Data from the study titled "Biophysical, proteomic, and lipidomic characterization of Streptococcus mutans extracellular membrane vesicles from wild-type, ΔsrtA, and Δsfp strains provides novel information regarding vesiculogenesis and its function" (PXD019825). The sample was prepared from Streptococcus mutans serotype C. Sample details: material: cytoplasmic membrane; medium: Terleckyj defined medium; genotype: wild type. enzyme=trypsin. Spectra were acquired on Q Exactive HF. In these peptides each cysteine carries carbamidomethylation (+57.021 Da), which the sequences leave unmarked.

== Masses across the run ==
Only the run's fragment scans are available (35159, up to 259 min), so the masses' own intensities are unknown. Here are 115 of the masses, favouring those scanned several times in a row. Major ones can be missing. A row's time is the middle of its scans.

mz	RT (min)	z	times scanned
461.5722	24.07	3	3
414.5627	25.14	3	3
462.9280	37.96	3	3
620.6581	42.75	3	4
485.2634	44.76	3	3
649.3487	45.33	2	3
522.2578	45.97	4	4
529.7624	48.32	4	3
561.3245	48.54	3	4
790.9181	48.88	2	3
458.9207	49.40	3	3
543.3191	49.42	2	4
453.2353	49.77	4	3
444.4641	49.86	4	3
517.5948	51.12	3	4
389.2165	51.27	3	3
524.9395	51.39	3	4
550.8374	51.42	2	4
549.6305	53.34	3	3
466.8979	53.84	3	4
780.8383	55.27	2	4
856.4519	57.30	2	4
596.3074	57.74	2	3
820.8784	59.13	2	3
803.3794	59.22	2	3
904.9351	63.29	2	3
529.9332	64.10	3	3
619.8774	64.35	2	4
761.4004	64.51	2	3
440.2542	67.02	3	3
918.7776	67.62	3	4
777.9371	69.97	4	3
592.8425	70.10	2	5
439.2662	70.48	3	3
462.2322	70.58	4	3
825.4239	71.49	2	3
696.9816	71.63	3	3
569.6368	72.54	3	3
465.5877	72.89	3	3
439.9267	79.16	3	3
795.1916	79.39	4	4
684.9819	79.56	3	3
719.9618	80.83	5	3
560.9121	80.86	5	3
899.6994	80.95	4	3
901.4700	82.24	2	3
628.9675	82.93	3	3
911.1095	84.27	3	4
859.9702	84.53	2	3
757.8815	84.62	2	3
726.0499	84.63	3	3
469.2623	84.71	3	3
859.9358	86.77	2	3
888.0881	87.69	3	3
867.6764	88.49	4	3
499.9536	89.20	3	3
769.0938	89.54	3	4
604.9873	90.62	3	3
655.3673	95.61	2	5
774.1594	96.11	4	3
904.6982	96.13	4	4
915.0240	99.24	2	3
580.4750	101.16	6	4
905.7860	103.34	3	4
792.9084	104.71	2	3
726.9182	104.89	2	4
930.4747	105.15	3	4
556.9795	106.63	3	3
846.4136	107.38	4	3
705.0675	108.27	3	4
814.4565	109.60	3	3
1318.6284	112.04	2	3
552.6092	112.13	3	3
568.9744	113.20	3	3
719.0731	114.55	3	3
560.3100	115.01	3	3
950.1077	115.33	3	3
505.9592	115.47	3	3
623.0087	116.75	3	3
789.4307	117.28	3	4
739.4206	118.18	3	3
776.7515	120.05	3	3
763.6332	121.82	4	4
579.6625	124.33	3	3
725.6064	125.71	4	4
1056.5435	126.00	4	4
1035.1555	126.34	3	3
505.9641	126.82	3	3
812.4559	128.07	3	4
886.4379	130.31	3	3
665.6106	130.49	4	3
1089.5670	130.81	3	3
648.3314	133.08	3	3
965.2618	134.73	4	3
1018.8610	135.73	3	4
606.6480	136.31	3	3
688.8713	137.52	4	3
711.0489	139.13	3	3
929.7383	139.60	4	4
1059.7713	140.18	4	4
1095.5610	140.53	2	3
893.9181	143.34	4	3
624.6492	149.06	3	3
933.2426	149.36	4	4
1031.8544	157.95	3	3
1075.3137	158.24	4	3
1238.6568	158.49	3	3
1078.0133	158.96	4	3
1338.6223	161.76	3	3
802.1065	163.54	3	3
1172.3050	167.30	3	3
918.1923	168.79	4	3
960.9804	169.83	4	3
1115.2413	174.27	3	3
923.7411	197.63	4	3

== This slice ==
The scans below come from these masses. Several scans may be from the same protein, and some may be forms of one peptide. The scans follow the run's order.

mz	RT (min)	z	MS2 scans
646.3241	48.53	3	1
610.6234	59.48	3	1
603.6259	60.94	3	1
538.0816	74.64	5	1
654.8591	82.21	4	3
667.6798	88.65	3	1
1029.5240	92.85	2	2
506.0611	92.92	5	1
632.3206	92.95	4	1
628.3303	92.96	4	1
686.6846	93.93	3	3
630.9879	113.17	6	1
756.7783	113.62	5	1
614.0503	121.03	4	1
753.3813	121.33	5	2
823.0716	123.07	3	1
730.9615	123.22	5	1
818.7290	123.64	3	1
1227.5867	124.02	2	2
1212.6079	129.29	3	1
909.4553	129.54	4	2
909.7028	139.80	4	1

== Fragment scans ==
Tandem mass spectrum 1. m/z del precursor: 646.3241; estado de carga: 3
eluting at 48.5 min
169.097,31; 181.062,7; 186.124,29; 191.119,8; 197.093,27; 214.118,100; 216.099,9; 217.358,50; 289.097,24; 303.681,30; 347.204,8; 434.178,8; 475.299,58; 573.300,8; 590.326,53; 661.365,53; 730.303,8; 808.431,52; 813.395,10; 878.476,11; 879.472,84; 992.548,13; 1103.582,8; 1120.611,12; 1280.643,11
What each peak is: 475.299 -> y4 | 590.326 -> y5 | 661.365 -> y6 | 808.431 -> y7 | 879.472 -> y8 | 992.548 -> y9 | 1120.611 -> y10 | 1280.643 -> y11 | 214.118 -> b2 | 573.300 -> y5-NH3 | 1103.582 -> y10-NH3 | 197.093 -> b2-NH3 | 186.124 -> a2 | 216.099 -> internal NT | 289.097 -> internal CQ
Suggested sequence: VNVNTECQIAFAN(deam)ATRK (fairly high)

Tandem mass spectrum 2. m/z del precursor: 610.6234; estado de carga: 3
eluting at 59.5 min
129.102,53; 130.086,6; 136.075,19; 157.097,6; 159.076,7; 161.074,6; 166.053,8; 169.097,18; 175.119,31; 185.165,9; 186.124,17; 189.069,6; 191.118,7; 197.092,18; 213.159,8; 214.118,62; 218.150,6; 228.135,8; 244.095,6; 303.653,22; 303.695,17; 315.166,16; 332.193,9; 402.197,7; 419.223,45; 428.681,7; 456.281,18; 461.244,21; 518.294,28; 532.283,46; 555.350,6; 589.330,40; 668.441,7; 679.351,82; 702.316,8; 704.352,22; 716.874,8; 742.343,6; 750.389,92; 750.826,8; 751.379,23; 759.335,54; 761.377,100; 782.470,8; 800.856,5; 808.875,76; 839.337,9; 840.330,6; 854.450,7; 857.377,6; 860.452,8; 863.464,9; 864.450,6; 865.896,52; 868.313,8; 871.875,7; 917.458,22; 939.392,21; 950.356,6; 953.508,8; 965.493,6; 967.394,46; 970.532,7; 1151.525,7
What each peak is: 175.119 -> y1 | 461.244 -> y4 | 532.283 -> y5 | 679.351 -> y6 | 750.389 -> y7 | 863.464 -> y8 | 702.316 -> y12++ | 759.335 -> y13++ | 808.875 -> y14++ | 865.896 -> y15++ | 214.118 -> b2 | 839.337 -> b7 | 967.394 -> b8 | 1151.525 -> b10 | 750.826 -> y13-NH3++ | 857.377 -> y15-NH3++ | 197.092 -> b2-NH3 | 950.356 -> b8-NH3 | 186.124 -> a2 | 939.392 -> a8 | 315.166 -> internal VNT | 332.193 -> internal IAF
Suggested sequence: VNVNTECQIAFANATR with a sodium ion in place of a proton (+21.982 Da); the site is not settled (fairly high)

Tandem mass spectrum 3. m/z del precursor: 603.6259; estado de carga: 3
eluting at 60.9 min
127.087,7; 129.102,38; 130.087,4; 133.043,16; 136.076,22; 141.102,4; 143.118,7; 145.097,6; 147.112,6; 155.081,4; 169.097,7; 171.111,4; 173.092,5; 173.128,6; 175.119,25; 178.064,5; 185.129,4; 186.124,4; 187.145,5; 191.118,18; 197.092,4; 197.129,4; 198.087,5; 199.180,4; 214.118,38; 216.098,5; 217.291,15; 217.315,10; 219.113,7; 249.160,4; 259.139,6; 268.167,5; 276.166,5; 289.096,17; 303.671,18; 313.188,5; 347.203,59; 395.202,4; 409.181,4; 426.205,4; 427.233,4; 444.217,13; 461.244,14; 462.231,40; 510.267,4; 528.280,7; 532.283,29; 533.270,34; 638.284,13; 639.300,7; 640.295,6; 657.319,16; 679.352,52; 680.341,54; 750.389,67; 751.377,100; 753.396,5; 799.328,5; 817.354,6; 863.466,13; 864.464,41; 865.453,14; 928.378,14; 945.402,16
Against scan 1, the neutral mass is about 128.09 Da lighter. Shared peaks include scan 1's b2. Moved by the same mass: that scan's y4 to 347.203 (y3 here), y5 to 462.231 (y4 here), y6 to 533.270 (y5 here), y7 to 680.341 (y6 here), y8 to 751.377 (y7 here).
What each peak is: 175.119 -> y1 | 276.166 -> y2 | 347.203 -> y3 | 462.231 -> y4 | 533.270 -> y5 | 680.341 -> y6 | 751.377 -> y7 | 864.464 -> y8 | 214.118 -> b2 | 313.188 -> b3 | 427.233 -> b4 | 528.280 -> b5 | 657.319 -> b6 | 817.354 -> b7 | 945.402 -> b8 | 259.139 -> y2-NH3 | 444.217 -> y4-H2O | 197.092 -> b2-NH3 | 510.267 -> b5-H2O | 639.300 -> b6-H2O | 640.295 -> b6-NH3 | 799.328 -> b7-H2O | 928.378 -> b8-NH3 | 186.124 -> a2 | 145.097 -> internal AT-CO | 155.081 -> internal AT-H2O | 173.092 -> internal AT | 185.129 -> internal IA | 191.118 -> internal AF-CO | 198.087 -> internal NT-H2O | 216.098 -> internal NT | 219.113 -> internal AF | 289.096 -> internal CQ | 133.043 -> Imm-C(cam)
Suggested sequence: VNVNTECQIAFAN(deam)ATR (fairly high)

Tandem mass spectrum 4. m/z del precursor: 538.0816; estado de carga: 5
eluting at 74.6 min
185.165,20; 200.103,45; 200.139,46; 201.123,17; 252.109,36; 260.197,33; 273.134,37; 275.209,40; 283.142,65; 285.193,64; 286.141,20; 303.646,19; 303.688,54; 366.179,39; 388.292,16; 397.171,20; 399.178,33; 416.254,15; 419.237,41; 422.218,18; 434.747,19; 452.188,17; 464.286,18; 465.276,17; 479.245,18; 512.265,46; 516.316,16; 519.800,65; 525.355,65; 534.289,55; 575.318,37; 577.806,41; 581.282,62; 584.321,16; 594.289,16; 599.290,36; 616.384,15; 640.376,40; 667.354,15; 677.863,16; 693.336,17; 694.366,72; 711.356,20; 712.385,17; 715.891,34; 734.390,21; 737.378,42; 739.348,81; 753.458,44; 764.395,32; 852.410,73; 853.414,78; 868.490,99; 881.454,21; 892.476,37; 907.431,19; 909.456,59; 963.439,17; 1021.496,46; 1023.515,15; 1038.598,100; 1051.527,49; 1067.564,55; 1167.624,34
What each peak is: 275.209 -> y2 | 388.292 -> y3 | 525.355 -> y4 | 640.376 -> y5 | 753.458 -> y6 | 868.490 -> y7 | 434.747 -> y7++ | 1038.598 -> y9 | 519.800 -> y9++ | 1167.624 -> y10 | 584.321 -> y10++ | 200.103 -> b3 | 734.390 -> b8 | 1051.527 -> b11 | 853.414 -> b17++ | 575.318 -> y10-H2O++ | 283.142 -> internal PAN | 286.141 -> internal GLD | 366.179 -> internal LDH
Suggested sequence: AAGIGNIHGPYPANWEGLDLDHLKK (high)

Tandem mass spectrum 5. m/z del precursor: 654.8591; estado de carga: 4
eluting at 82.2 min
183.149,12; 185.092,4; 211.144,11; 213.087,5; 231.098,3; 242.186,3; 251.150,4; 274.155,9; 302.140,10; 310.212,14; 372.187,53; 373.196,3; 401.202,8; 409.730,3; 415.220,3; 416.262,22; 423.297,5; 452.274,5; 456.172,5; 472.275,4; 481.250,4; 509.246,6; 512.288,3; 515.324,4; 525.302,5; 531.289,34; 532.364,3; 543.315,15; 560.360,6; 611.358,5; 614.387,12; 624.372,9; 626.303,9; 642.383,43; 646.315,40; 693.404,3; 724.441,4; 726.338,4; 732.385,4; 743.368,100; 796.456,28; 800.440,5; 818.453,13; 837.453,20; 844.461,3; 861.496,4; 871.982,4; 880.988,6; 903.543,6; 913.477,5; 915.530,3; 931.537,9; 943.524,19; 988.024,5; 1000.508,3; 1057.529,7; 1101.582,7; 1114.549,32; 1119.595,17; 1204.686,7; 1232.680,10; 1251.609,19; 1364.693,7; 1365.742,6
What each peak is: 416.262 -> y3 | 531.289 -> y4 | 646.315 -> y5 | 743.368 -> y6 | 372.187 -> y6++ | 913.477 -> y8 | 1000.508 -> y9 | 1057.529 -> y10 | 1114.549 -> y11 | 1251.609 -> y12 | 626.303 -> y12++ | 1364.693 -> y13 | 732.385 -> y14++ | 837.453 -> y16++ | 988.024 -> y19++ | 242.186 -> b2 | 472.275 -> b4 | 543.315 -> b5 | 642.383 -> b6 | 796.456 -> b8 | 943.524 -> b9 | 880.988 -> b18++ | 726.338 -> y6-NH3 | 525.302 -> b5-H2O | 624.372 -> b6-H2O | 871.982 -> b18-H2O++ | 614.387 -> a6 | 915.530 -> a9 | 183.149 -> internal PI-CO | 185.092 -> internal PD-CO | 211.144 -> internal PI | 213.087 -> internal PD | 231.098 -> internal TE | 251.150 -> internal LH | 310.212 -> internal PIV | 401.202 -> internal TEAV | 415.220 -> internal LTEA | 423.297 -> internal PIVL | 456.172 -> internal PDDQ | 512.288 -> internal PGFPI | 560.360 -> internal PIVLH | 611.358 -> internal PGFPIV
Suggested sequence: KLTEAVPGFPIVLHGGSGIPDDQIR (high)

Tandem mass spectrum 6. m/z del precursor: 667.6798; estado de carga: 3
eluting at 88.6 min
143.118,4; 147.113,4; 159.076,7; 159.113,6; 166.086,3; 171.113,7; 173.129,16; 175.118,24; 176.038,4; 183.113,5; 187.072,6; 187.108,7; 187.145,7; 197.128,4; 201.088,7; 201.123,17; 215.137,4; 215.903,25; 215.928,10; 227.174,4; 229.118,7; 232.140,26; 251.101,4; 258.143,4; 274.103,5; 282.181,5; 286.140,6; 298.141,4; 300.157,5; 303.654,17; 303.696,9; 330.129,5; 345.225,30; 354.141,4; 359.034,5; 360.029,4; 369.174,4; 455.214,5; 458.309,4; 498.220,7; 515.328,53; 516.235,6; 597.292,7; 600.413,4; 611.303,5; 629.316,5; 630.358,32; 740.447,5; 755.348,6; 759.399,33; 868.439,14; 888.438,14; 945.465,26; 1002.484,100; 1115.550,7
What each peak is: 175.118 -> y1 | 232.140 -> y2 | 345.225 -> y3 | 458.309 -> y4 | 515.328 -> y5 | 630.358 -> y6 | 759.399 -> y7 | 888.438 -> y8 | 945.465 -> y9 | 1002.484 -> y10 | 201.123 -> b2 | 629.316 -> b6 | 183.113 -> b2-H2O | 282.181 -> b3-H2O | 611.303 -> b6-H2O | 868.439 -> b9-H2O | 173.129 -> a2 | 143.118 -> internal IG-CO | 159.076 -> internal GT | 159.113 -> internal SV-CO | 171.113 -> internal IG | 187.072 -> internal GE | 187.108 -> internal SV | 187.145 -> internal TI-CO | 197.128 -> internal TI-H2O | 201.088 -> internal EA | 215.137 -> internal TI | 227.174 -> internal II | 229.118 -> internal VE | 258.143 -> internal VGT | 286.140 -> internal EVG | 300.157 -> internal VEA | 330.129 -> internal EAE
Suggested sequence: ISVEAEVGTIGGEEDGIIGR (high)

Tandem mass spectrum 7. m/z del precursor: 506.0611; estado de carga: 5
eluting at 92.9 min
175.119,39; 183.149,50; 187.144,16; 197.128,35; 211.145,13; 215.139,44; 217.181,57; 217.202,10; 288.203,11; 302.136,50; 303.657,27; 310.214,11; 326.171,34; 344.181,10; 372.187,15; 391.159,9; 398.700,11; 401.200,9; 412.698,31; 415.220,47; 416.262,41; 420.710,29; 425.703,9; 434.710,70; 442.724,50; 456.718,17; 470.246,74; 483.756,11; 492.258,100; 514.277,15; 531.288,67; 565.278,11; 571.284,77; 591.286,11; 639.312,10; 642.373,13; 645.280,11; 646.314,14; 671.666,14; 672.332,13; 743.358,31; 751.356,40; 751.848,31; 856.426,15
What each peak is: none made
Suggested sequence: no confident match

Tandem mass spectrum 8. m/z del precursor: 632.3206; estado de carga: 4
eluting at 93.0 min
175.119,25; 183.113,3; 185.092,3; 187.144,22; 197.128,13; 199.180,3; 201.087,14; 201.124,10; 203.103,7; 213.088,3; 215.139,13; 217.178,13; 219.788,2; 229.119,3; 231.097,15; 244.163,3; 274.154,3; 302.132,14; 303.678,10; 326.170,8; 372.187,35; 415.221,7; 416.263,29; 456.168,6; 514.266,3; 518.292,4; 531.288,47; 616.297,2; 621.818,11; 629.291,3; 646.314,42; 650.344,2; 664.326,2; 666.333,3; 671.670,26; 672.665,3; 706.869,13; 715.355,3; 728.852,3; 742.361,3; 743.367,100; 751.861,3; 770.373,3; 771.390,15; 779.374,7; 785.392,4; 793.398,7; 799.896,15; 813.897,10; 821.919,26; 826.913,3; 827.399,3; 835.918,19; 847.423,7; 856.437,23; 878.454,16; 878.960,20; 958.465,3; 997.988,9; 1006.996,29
What each peak is: none made
Suggested sequence: none found

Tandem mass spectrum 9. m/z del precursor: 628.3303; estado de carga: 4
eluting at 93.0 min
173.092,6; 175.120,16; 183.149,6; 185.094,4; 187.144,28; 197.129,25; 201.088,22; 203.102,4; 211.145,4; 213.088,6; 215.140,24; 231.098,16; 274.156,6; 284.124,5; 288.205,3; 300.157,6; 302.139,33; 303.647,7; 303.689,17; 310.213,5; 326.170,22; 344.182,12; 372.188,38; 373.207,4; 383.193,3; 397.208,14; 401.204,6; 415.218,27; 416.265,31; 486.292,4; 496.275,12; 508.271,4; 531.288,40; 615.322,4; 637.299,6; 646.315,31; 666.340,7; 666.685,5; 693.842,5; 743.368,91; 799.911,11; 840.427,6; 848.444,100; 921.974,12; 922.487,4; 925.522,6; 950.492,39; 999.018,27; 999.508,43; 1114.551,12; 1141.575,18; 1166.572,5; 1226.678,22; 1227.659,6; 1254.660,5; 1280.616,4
What each peak is: none made
Suggested sequence: no confident match

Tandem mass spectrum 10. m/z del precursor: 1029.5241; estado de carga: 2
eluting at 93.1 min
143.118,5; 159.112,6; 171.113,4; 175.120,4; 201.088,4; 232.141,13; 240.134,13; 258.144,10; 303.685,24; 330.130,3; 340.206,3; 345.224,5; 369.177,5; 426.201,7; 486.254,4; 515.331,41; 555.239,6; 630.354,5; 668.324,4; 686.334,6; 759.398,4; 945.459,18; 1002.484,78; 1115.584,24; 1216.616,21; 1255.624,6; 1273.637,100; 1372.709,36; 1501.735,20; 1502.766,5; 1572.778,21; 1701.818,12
Compared with scan 6, the neutral mass is about 57.02 Da heavier. Shared peaks include that scan's y1, y2, y3, y5, y6, y7, y9 and y10. Shifted by that mass: that scan's b2 to 258.144 (b3 here), b6 to 686.334 (b7 here).
What each peak is: 175.120 -> y1 | 232.141 -> y2 | 345.224 -> y3 | 515.331 -> y5 | 630.354 -> y6 | 759.398 -> y7 | 945.459 -> y9 | 1002.484 -> y10 | 1115.584 -> y11 | 1216.616 -> y12 | 1273.637 -> y13 | 1372.709 -> y14 | 1501.735 -> y15 | 1572.778 -> y16 | 1701.818 -> y17 | 171.113 -> b2 | 258.144 -> b3 | 486.254 -> b5 | 686.334 -> b7 | 1255.624 -> y13-H2O | 240.134 -> b3-H2O | 668.324 -> b7-H2O | 143.118 -> a2 | 201.088 -> internal EA | 330.130 -> internal EAE
Suggested sequence: GISVEAEVGTIGGEEDGIIGR (high)

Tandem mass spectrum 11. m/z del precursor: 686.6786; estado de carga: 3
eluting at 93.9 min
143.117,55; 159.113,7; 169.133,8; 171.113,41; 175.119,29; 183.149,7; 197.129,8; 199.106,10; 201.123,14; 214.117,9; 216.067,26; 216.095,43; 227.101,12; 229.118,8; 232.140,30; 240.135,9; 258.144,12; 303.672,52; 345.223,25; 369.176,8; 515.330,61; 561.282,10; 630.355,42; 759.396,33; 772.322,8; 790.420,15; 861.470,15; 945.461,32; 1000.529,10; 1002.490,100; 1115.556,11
Same neutral mass as scan 10, at another charge. Recurring here: scan 10's y1, y2, y3, y5, y6, y7, y9 and y10.
What each peak is: 175.119 -> y1 | 232.140 -> y2 | 345.223 -> y3 | 515.330 -> y5 | 630.355 -> y6 | 759.396 -> y7 | 945.461 -> y9 | 1002.490 -> y10 | 1115.556 -> y11 | 171.113 -> b2 | 258.144 -> b3 | 240.135 -> b3-H2O | 143.117 -> a2 | 201.123 -> internal IS | 229.118 -> internal VE
Suggested sequence: GISVEAEVGTIGGEEDGIIGR (fairly high)

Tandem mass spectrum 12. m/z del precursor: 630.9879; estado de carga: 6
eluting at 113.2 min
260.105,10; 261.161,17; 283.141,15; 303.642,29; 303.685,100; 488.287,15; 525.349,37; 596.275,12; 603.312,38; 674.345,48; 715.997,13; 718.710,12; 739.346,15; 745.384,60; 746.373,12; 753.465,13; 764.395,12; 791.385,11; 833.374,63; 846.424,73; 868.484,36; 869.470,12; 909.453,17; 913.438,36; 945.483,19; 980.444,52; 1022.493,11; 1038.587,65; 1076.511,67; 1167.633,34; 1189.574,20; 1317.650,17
What each peak is: 525.349 -> y4 | 753.465 -> y6 | 868.484 -> y7 | 1038.587 -> y9 | 1167.633 -> y10 | 833.374 -> b8 | 980.444 -> b9 | 283.141 -> internal PAN
Suggested sequence: AM(ox)VETGIDFLAAGIGNIHGPYPANWEGLDLDHLKK with an M+2 precursor (low) or AM(ox)VETGIDFLAAGIGN(deam)IHGPYPANWEGLDLDHLKK with an M+1 precursor (very low)

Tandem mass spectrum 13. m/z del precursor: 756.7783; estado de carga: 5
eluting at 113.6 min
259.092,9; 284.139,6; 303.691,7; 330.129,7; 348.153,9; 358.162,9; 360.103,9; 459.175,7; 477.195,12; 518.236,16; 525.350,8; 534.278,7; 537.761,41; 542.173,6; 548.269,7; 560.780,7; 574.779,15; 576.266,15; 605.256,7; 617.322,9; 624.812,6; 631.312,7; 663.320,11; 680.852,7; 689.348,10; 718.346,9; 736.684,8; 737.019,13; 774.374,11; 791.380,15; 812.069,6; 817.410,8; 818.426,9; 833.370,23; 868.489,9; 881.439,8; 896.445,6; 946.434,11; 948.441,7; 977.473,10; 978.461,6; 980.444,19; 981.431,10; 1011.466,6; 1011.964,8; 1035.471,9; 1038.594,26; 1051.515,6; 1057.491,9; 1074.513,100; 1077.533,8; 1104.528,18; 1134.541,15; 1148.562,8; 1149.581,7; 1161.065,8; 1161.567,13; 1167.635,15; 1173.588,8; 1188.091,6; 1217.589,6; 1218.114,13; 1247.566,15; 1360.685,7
Compared with scan 4, the neutral mass is about 1093.48 Da heavier. Recurring here: that scan's y4, y7, y9 and y10.
What each peak is: 525.350 -> y4 | 868.489 -> y7 | 1038.594 -> y9 | 1167.635 -> y10 | 818.426 -> y14++ | 1188.091 -> y21++ | 605.256 -> b6 | 718.346 -> b7 | 833.370 -> b8 | 980.444 -> b9 | 1217.589 -> b12-H2O
Suggested sequence: AM(ox)VETGIDFLAAGIGN(deam)IHGPYPANWEGLDLDHLKK (medium) or AM(ox)VETGIDFLAAGIGNIHGPYPAN(deam)WEGLDLDHLKK (very low)

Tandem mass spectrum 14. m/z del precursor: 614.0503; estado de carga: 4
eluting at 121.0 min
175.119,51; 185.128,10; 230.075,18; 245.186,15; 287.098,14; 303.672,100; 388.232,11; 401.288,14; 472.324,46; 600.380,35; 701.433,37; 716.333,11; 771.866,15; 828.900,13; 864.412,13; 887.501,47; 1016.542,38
What each peak is: 175.119 -> y1 | 401.288 -> y3 | 472.324 -> y4 | 600.380 -> y5 | 701.433 -> y6 | 887.501 -> y7 | 1016.542 -> y8 | 230.075 -> b2 | 287.098 -> b3 | 185.128 -> internal AI
Suggested sequence: DNGYAVGGFNTNNLEWTQAILR (fairly high)

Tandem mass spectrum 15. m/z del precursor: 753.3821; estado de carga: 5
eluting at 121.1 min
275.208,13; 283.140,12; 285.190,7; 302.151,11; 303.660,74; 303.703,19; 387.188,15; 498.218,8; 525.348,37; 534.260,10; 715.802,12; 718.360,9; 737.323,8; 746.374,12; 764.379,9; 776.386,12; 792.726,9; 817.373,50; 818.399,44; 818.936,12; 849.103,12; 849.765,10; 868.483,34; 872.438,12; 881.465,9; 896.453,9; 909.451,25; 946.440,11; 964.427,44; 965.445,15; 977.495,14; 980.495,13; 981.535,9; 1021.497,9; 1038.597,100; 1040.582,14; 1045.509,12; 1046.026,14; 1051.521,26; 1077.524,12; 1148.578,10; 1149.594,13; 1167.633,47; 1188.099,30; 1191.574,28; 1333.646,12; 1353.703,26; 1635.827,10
Compared with scan 4, the neutral mass is about 1076.50 Da heavier. Shared peaks include that scan's y2, y4, y7, y9 and y10.
What each peak is: 275.208 -> y2 | 525.348 -> y4 | 868.483 -> y7 | 1038.597 -> y9 | 1167.633 -> y10 | 1353.703 -> y11 | 1635.827 -> y14 | 1045.509 -> y18++ | 872.438 -> y24+++ | 302.151 -> b3 | 817.373 -> b8 | 964.427 -> b9 | 1077.524 -> b10 | 1148.578 -> b11 | 946.440 -> b9-H2O | 283.140 -> internal PAN | 387.188 -> internal VETG
Suggested sequence: AMVETGIDFLAAGIGNIHGPYPANWEGLDLDHLKK (fairly high)

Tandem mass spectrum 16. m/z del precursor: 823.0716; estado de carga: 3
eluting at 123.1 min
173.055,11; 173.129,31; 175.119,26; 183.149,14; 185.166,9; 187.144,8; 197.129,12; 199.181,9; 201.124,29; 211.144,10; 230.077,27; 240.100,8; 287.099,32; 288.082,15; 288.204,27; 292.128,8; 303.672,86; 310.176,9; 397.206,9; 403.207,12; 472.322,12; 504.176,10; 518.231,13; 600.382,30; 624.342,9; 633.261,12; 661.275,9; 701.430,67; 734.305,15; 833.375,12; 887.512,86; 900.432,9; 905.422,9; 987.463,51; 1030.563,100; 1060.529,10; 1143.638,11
What each peak is: 175.119 -> y1 | 288.204 -> y2 | 1030.563 -> y8 | 1143.638 -> y9 | 230.077 -> b2 | 287.099 -> b3 | 734.305 -> b8 | 504.176 -> b5-NH3 | 292.128 -> internal GYA
Suggested sequence: DNGYAVGGFNTNNLEWSQVILR (fairly high)

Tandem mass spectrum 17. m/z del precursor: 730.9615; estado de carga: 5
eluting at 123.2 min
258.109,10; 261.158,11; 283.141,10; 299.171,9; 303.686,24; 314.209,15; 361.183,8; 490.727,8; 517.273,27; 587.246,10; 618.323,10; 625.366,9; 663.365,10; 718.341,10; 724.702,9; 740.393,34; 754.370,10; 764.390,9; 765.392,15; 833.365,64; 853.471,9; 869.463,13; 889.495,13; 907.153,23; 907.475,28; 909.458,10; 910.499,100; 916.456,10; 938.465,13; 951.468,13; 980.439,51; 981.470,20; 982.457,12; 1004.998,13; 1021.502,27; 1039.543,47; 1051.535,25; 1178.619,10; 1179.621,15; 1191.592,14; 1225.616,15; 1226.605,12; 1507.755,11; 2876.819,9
What each peak is: 625.366 -> y5 | 740.393 -> y6 | 853.471 -> y7 | 910.499 -> y8 | 1039.543 -> y9 | 1225.616 -> y10 | 1507.755 -> y13 | 754.370 -> y13++ | 981.470 -> y17++ | 718.341 -> b7 | 833.365 -> b8 | 980.439 -> b9 | 587.246 -> b6-H2O | 261.158 -> internal FL | 283.141 -> internal PAN | 299.171 -> internal AGIG
Suggested sequence: AM(ox)VETGIDFLAAGIGNIHGPYPANWEGLDLDHLK (fairly high)
Probable second peptide in the scan: TVLIQELIHNIAQEHGGISVFTGVGER, 4+, precursor 730.14. Ions: 314.209 -> b3 | 361.183 -> y3 | 517.273 -> y5 | 618.323 -> y6 | 765.392 -> y7 | 1178.619 -> y12

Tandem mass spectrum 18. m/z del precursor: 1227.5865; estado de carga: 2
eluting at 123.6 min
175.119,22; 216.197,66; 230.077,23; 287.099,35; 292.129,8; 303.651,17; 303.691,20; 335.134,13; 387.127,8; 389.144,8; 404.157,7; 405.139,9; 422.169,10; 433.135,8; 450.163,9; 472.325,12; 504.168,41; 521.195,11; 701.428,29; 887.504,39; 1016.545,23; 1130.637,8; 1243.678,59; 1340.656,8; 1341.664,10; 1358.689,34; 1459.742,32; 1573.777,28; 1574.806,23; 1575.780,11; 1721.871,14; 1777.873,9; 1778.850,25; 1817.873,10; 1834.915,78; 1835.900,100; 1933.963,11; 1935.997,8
Compared with scan 14, the neutral mass is about 0.99 Da heavier. Shared peaks include scan 14's b2, b3, y1, y4, y6, y7 and y8.
What each peak is: 175.119 -> y1 | 472.325 -> y4 | 701.428 -> y6 | 887.504 -> y7 | 1016.545 -> y8 | 1243.678 -> y10 | 1358.689 -> y11 | 1459.742 -> y12 | 1573.777 -> y13 | 1777.873 -> y15 | 1834.915 -> y16 | 1933.963 -> y17 | 230.077 -> b2 | 287.099 -> b3 | 450.163 -> b4 | 521.195 -> b5 | 1341.664 -> y11-NH3 | 1817.873 -> y16-NH3 | 433.135 -> b4-NH3 | 504.168 -> b5-NH3 | 292.129 -> internal GYA | 335.134 -> internal NGY
Suggested sequence: DNGYAVGGFNTN(deam)NLEWTQAILR (high)

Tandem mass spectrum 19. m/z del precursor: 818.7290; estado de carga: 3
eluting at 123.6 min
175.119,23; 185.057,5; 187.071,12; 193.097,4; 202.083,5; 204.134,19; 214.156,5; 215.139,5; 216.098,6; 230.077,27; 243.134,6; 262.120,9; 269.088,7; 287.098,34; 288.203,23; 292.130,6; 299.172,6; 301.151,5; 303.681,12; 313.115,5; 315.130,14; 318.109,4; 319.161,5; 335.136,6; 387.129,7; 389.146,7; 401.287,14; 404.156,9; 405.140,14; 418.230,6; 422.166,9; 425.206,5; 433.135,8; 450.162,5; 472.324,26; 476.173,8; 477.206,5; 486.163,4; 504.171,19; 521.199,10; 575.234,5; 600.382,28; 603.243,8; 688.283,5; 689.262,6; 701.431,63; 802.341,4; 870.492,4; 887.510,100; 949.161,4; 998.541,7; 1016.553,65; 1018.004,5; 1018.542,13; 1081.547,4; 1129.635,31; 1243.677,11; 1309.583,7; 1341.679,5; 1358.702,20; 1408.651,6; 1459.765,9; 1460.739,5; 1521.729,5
The same neutral mass as scan 18, at another charge and at about the same time. Shared peaks include scan 18's y1, y4, y6, y7, y8, y10, y11 and y12.
What each peak is: 175.119 -> y1 | 288.203 -> y2 | 401.287 -> y3 | 472.324 -> y4 | 600.382 -> y5 | 701.431 -> y6 | 887.510 -> y7 | 1016.553 -> y8 | 1129.635 -> y9 | 1243.677 -> y10 | 1358.702 -> y11 | 1459.765 -> y12 | 230.077 -> b2 | 287.098 -> b3 | 450.162 -> b4 | 521.199 -> b5 | 998.541 -> y8-H2O | 1341.679 -> y11-NH3 | 269.088 -> b3-H2O | 433.135 -> b4-NH3 | 504.171 -> b5-NH3 | 603.243 -> b6-NH3 | 202.083 -> a2 | 422.166 -> a4 | 215.139 -> internal LE-CO | 216.098 -> internal NT | 243.134 -> internal LE | 262.120 -> internal FN | 292.130 -> internal GYA | 301.151 -> internal TQA | 335.136 -> internal NGY
Suggested sequence: DNGYAVGGFNTN(deam)NLEWTQAILR (fairly high) or DNGYAVGGFNTNN(deam)LEWTQAILR (very low)

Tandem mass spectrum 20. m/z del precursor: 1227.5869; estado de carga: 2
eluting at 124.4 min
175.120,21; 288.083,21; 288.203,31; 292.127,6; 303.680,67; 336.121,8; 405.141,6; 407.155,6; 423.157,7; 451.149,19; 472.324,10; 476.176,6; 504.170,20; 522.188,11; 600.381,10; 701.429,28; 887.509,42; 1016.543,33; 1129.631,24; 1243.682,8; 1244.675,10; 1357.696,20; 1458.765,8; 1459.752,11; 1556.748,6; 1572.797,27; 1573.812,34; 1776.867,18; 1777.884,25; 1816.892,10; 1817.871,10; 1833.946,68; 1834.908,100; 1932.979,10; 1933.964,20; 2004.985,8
The same precursor as scan 18. A modification may sit on another residue here, which would move the fragments between the two sites. Recurring here: that scan's y1, y4, y6, y7, y8 and y10.
What each peak is: 175.120 -> y1 | 288.203 -> y2 | 472.324 -> y4 | 600.381 -> y5 | 701.429 -> y6 | 887.509 -> y7 | 1016.543 -> y8 | 1129.631 -> y9 | 1243.682 -> y10 | 1357.696 -> y11 | 1458.765 -> y12 | 1572.797 -> y13 | 1776.867 -> y15 | 1833.946 -> y16 | 1932.979 -> y17 | 288.083 -> b3 | 451.149 -> b4 | 522.188 -> b5 | 1816.892 -> y16-NH3 | 504.170 -> b5-H2O | 292.127 -> internal GYA | 336.121 -> internal N(deam)GY | 407.155 -> internal N(deam)GYA | 1244.675 -> y10 13C | 1573.812 -> y13 13C | 1777.884 -> y15 13C
Suggested sequence: DN(deam)GYAVGGFNTNNLEWTQAILR (fairly high)

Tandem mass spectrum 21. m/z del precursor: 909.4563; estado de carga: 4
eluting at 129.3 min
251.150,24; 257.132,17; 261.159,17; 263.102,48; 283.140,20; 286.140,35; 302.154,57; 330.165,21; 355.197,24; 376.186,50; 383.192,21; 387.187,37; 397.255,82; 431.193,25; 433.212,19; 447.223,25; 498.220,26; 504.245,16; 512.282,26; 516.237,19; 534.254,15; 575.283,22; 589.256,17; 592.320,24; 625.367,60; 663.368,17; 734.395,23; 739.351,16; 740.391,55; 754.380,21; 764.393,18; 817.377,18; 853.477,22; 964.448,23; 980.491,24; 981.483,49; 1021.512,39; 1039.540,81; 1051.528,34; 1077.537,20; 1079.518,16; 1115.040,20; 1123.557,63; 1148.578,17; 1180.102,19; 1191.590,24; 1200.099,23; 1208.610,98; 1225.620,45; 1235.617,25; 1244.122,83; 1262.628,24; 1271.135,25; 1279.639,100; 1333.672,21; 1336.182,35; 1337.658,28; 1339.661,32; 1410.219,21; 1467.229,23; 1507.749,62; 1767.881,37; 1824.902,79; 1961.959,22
Relative to scan 17, this peptide measures about 15.98 Da lighter. The peaks in common include that scan's y5, y6, y7, y9, y10, y13, y13++ and y17++. Moved by the same mass: that scan's b8 to 817.377, b9 to 964.448.
What each peak is: 397.255 -> y3 | 512.282 -> y4 | 625.367 -> y5 | 740.391 -> y6 | 853.477 -> y7 | 1039.540 -> y9 | 1225.620 -> y10 | 1339.661 -> y11 | 447.223 -> y11+++ | 1507.749 -> y13 | 754.380 -> y13++ | 1767.881 -> y15 | 1824.902 -> y16 | 1961.959 -> y17 | 981.483 -> y17++ | 1123.557 -> y20++ | 1180.102 -> y21++ | 1208.610 -> y22++ | 1244.122 -> y23++ | 1279.639 -> y24++ | 1336.182 -> y25++ | 1467.229 -> y27++ | 302.154 -> b3 | 431.193 -> b4 | 589.256 -> b6 | 817.377 -> b8 | 964.448 -> b9 | 1077.537 -> b10 | 1148.578 -> b11 | 1021.512 -> y9-H2O | 1115.040 -> y20-NH3++ | 1200.099 -> y22-NH3++ | 1235.617 -> y23-NH3++ | 1271.135 -> y24-NH3++ | 251.150 -> internal IH | 261.159 -> internal FL | 263.102 -> internal DF | 283.140 -> internal PAN | 286.140 -> internal GID | 330.165 -> internal VET | 376.186 -> internal IDF | 387.187 -> internal VETG
Suggested sequence: AMVETGIDFLAAGIGNIHGPYPANWEGLDLDHLK (high)

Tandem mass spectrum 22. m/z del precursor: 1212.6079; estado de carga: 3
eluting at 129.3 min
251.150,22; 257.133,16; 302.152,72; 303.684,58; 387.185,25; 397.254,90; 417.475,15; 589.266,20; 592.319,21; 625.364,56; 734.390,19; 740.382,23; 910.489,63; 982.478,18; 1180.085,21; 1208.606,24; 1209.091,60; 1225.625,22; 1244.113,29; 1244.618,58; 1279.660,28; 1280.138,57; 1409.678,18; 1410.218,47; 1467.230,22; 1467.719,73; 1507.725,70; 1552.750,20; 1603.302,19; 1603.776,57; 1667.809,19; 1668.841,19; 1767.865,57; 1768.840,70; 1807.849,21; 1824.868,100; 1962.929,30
Relative to scan 21, this peptide measures about 1.01 Da heavier. The peaks in common include that scan's b6, y3, y5, y6, y10, y13, y15 and y16. Shifted by that mass, divided by the ion's charge: that scan's y22++ to 1209.091, y23++ to 1244.618, y24++ to 1280.138, y27++ to 1467.719.
What each peak is: 397.254 -> y3 | 625.364 -> y5 | 740.382 -> y6 | 910.489 -> y8 | 1225.625 -> y10 | 1507.725 -> y13 | 1767.865 -> y15 | 1824.868 -> y16 | 1209.091 -> y22++ | 1244.618 -> y23++ | 1280.138 -> y24++ | 1410.218 -> y26++ | 1467.719 -> y27++ | 1552.750 -> y29++ | 1603.302 -> y30++ | 1667.809 -> y31++ | 302.152 -> b3 | 589.266 -> b6 | 1208.606 -> y10-NH3 | 1807.849 -> y16-NH3 | 251.150 -> internal IH | 387.185 -> internal VETG
Suggested sequence: AMVETGIDFLAAGIGN(deam)IHGPYPANWEGLDLDHLK (low) or AMVETGIDFLAAGIGNIHGPYPAN(deam)WEGLDLDHLK (very low)

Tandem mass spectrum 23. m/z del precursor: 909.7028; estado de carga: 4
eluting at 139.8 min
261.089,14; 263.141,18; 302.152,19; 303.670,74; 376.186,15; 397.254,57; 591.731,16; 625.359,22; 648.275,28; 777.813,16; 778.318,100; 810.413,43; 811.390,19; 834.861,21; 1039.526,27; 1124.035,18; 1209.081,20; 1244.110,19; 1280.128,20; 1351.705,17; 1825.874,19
What each peak is: 397.254 -> y3 | 625.359 -> y5 | 1039.526 -> y9 | 1825.874 -> y16 | 1124.035 -> y20++ | 1209.081 -> y22++ | 1280.128 -> y24++ | 302.152 -> b3 | 376.186 -> internal IDF
Suggested sequence: AMVETGIDFLAAGIGNIHGPYPAN(deam)WEGLDLDHLK (very low) or AMVETGIDFLAAGIGN(deam)IHGPYPANWEGLDLDHLK (very low)

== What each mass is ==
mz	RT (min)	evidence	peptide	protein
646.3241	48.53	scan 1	VNVNTECQIAFAN(deam)ATRK	fbaA
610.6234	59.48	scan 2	VNVNTECQIAFANATR with a sodium ion in place of a proton (+21.982 Da); the site is not settled	fbaA
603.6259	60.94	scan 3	VNVNTECQIAFAN(deam)ATR	fbaA
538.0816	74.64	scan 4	AAGIGNIHGPYPANWEGLDLDHLKK	fbaA
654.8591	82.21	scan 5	KLTEAVPGFPIVLHGGSGIPDDQIR	fbaA
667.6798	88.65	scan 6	ISVEAEVGTIGGEEDGIIGR	fbaA
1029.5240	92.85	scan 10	GISVEAEVGTIGGEEDGIIGR	fbaA
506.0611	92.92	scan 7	unknown	-
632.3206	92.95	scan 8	unknown	-
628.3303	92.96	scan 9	unknown	-
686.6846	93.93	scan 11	GISVEAEVGTIGGEEDGIIGR	fbaA
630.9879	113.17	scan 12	AM(ox)VETGIDFLAAGIGNIHGPYPANWEGLDLDHLKK with an M+2 precursor (only a guess)	fbaA, if the peptide is right
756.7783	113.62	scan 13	AM(ox)VETGIDFLAAGIGN(deam)IHGPYPANWEGLDLDHLKK (uncertain)	fbaA, if the peptide is right
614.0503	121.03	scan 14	DNGYAVGGFNTNNLEWTQAILR	fbaA
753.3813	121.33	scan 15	AMVETGIDFLAAGIGNIHGPYPANWEGLDLDHLKK	fbaA
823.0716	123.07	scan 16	DNGYAVGGFNTNNLEWSQVILR	a variant or close relative of fbaA
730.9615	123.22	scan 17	AM(ox)VETGIDFLAAGIGNIHGPYPANWEGLDLDHLK	fbaA
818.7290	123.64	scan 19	DNGYAVGGFNTN(deam)NLEWTQAILR (site uncertain)	fbaA
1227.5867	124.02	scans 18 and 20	DNGYAVGGFNTN(deam)NLEWTQAILR	fbaA
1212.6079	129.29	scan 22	AMVETGIDFLAAGIGN(deam)IHGPYPANWEGLDLDHLK (uncertain)	fbaA, if the peptide is right
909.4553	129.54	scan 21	AMVETGIDFLAAGIGNIHGPYPANWEGLDLDHLK	fbaA
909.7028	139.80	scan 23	AMVETGIDFLAAGIGNIHGPYPAN(deam)WEGLDLDHLK (only a guess)	fbaA, if the peptide is right

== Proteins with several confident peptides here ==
- Scans 1, 2, 3, 4, 5, 6, 10, 11, 14, 15, 16, 17, 18, 19, 20 and 21: 10 peptides of Fructose-bisphosphate aldolase (fbaA, Q8DWG0) or of its close relatives. Scans 12, 13, 22 and 23 may belong here too.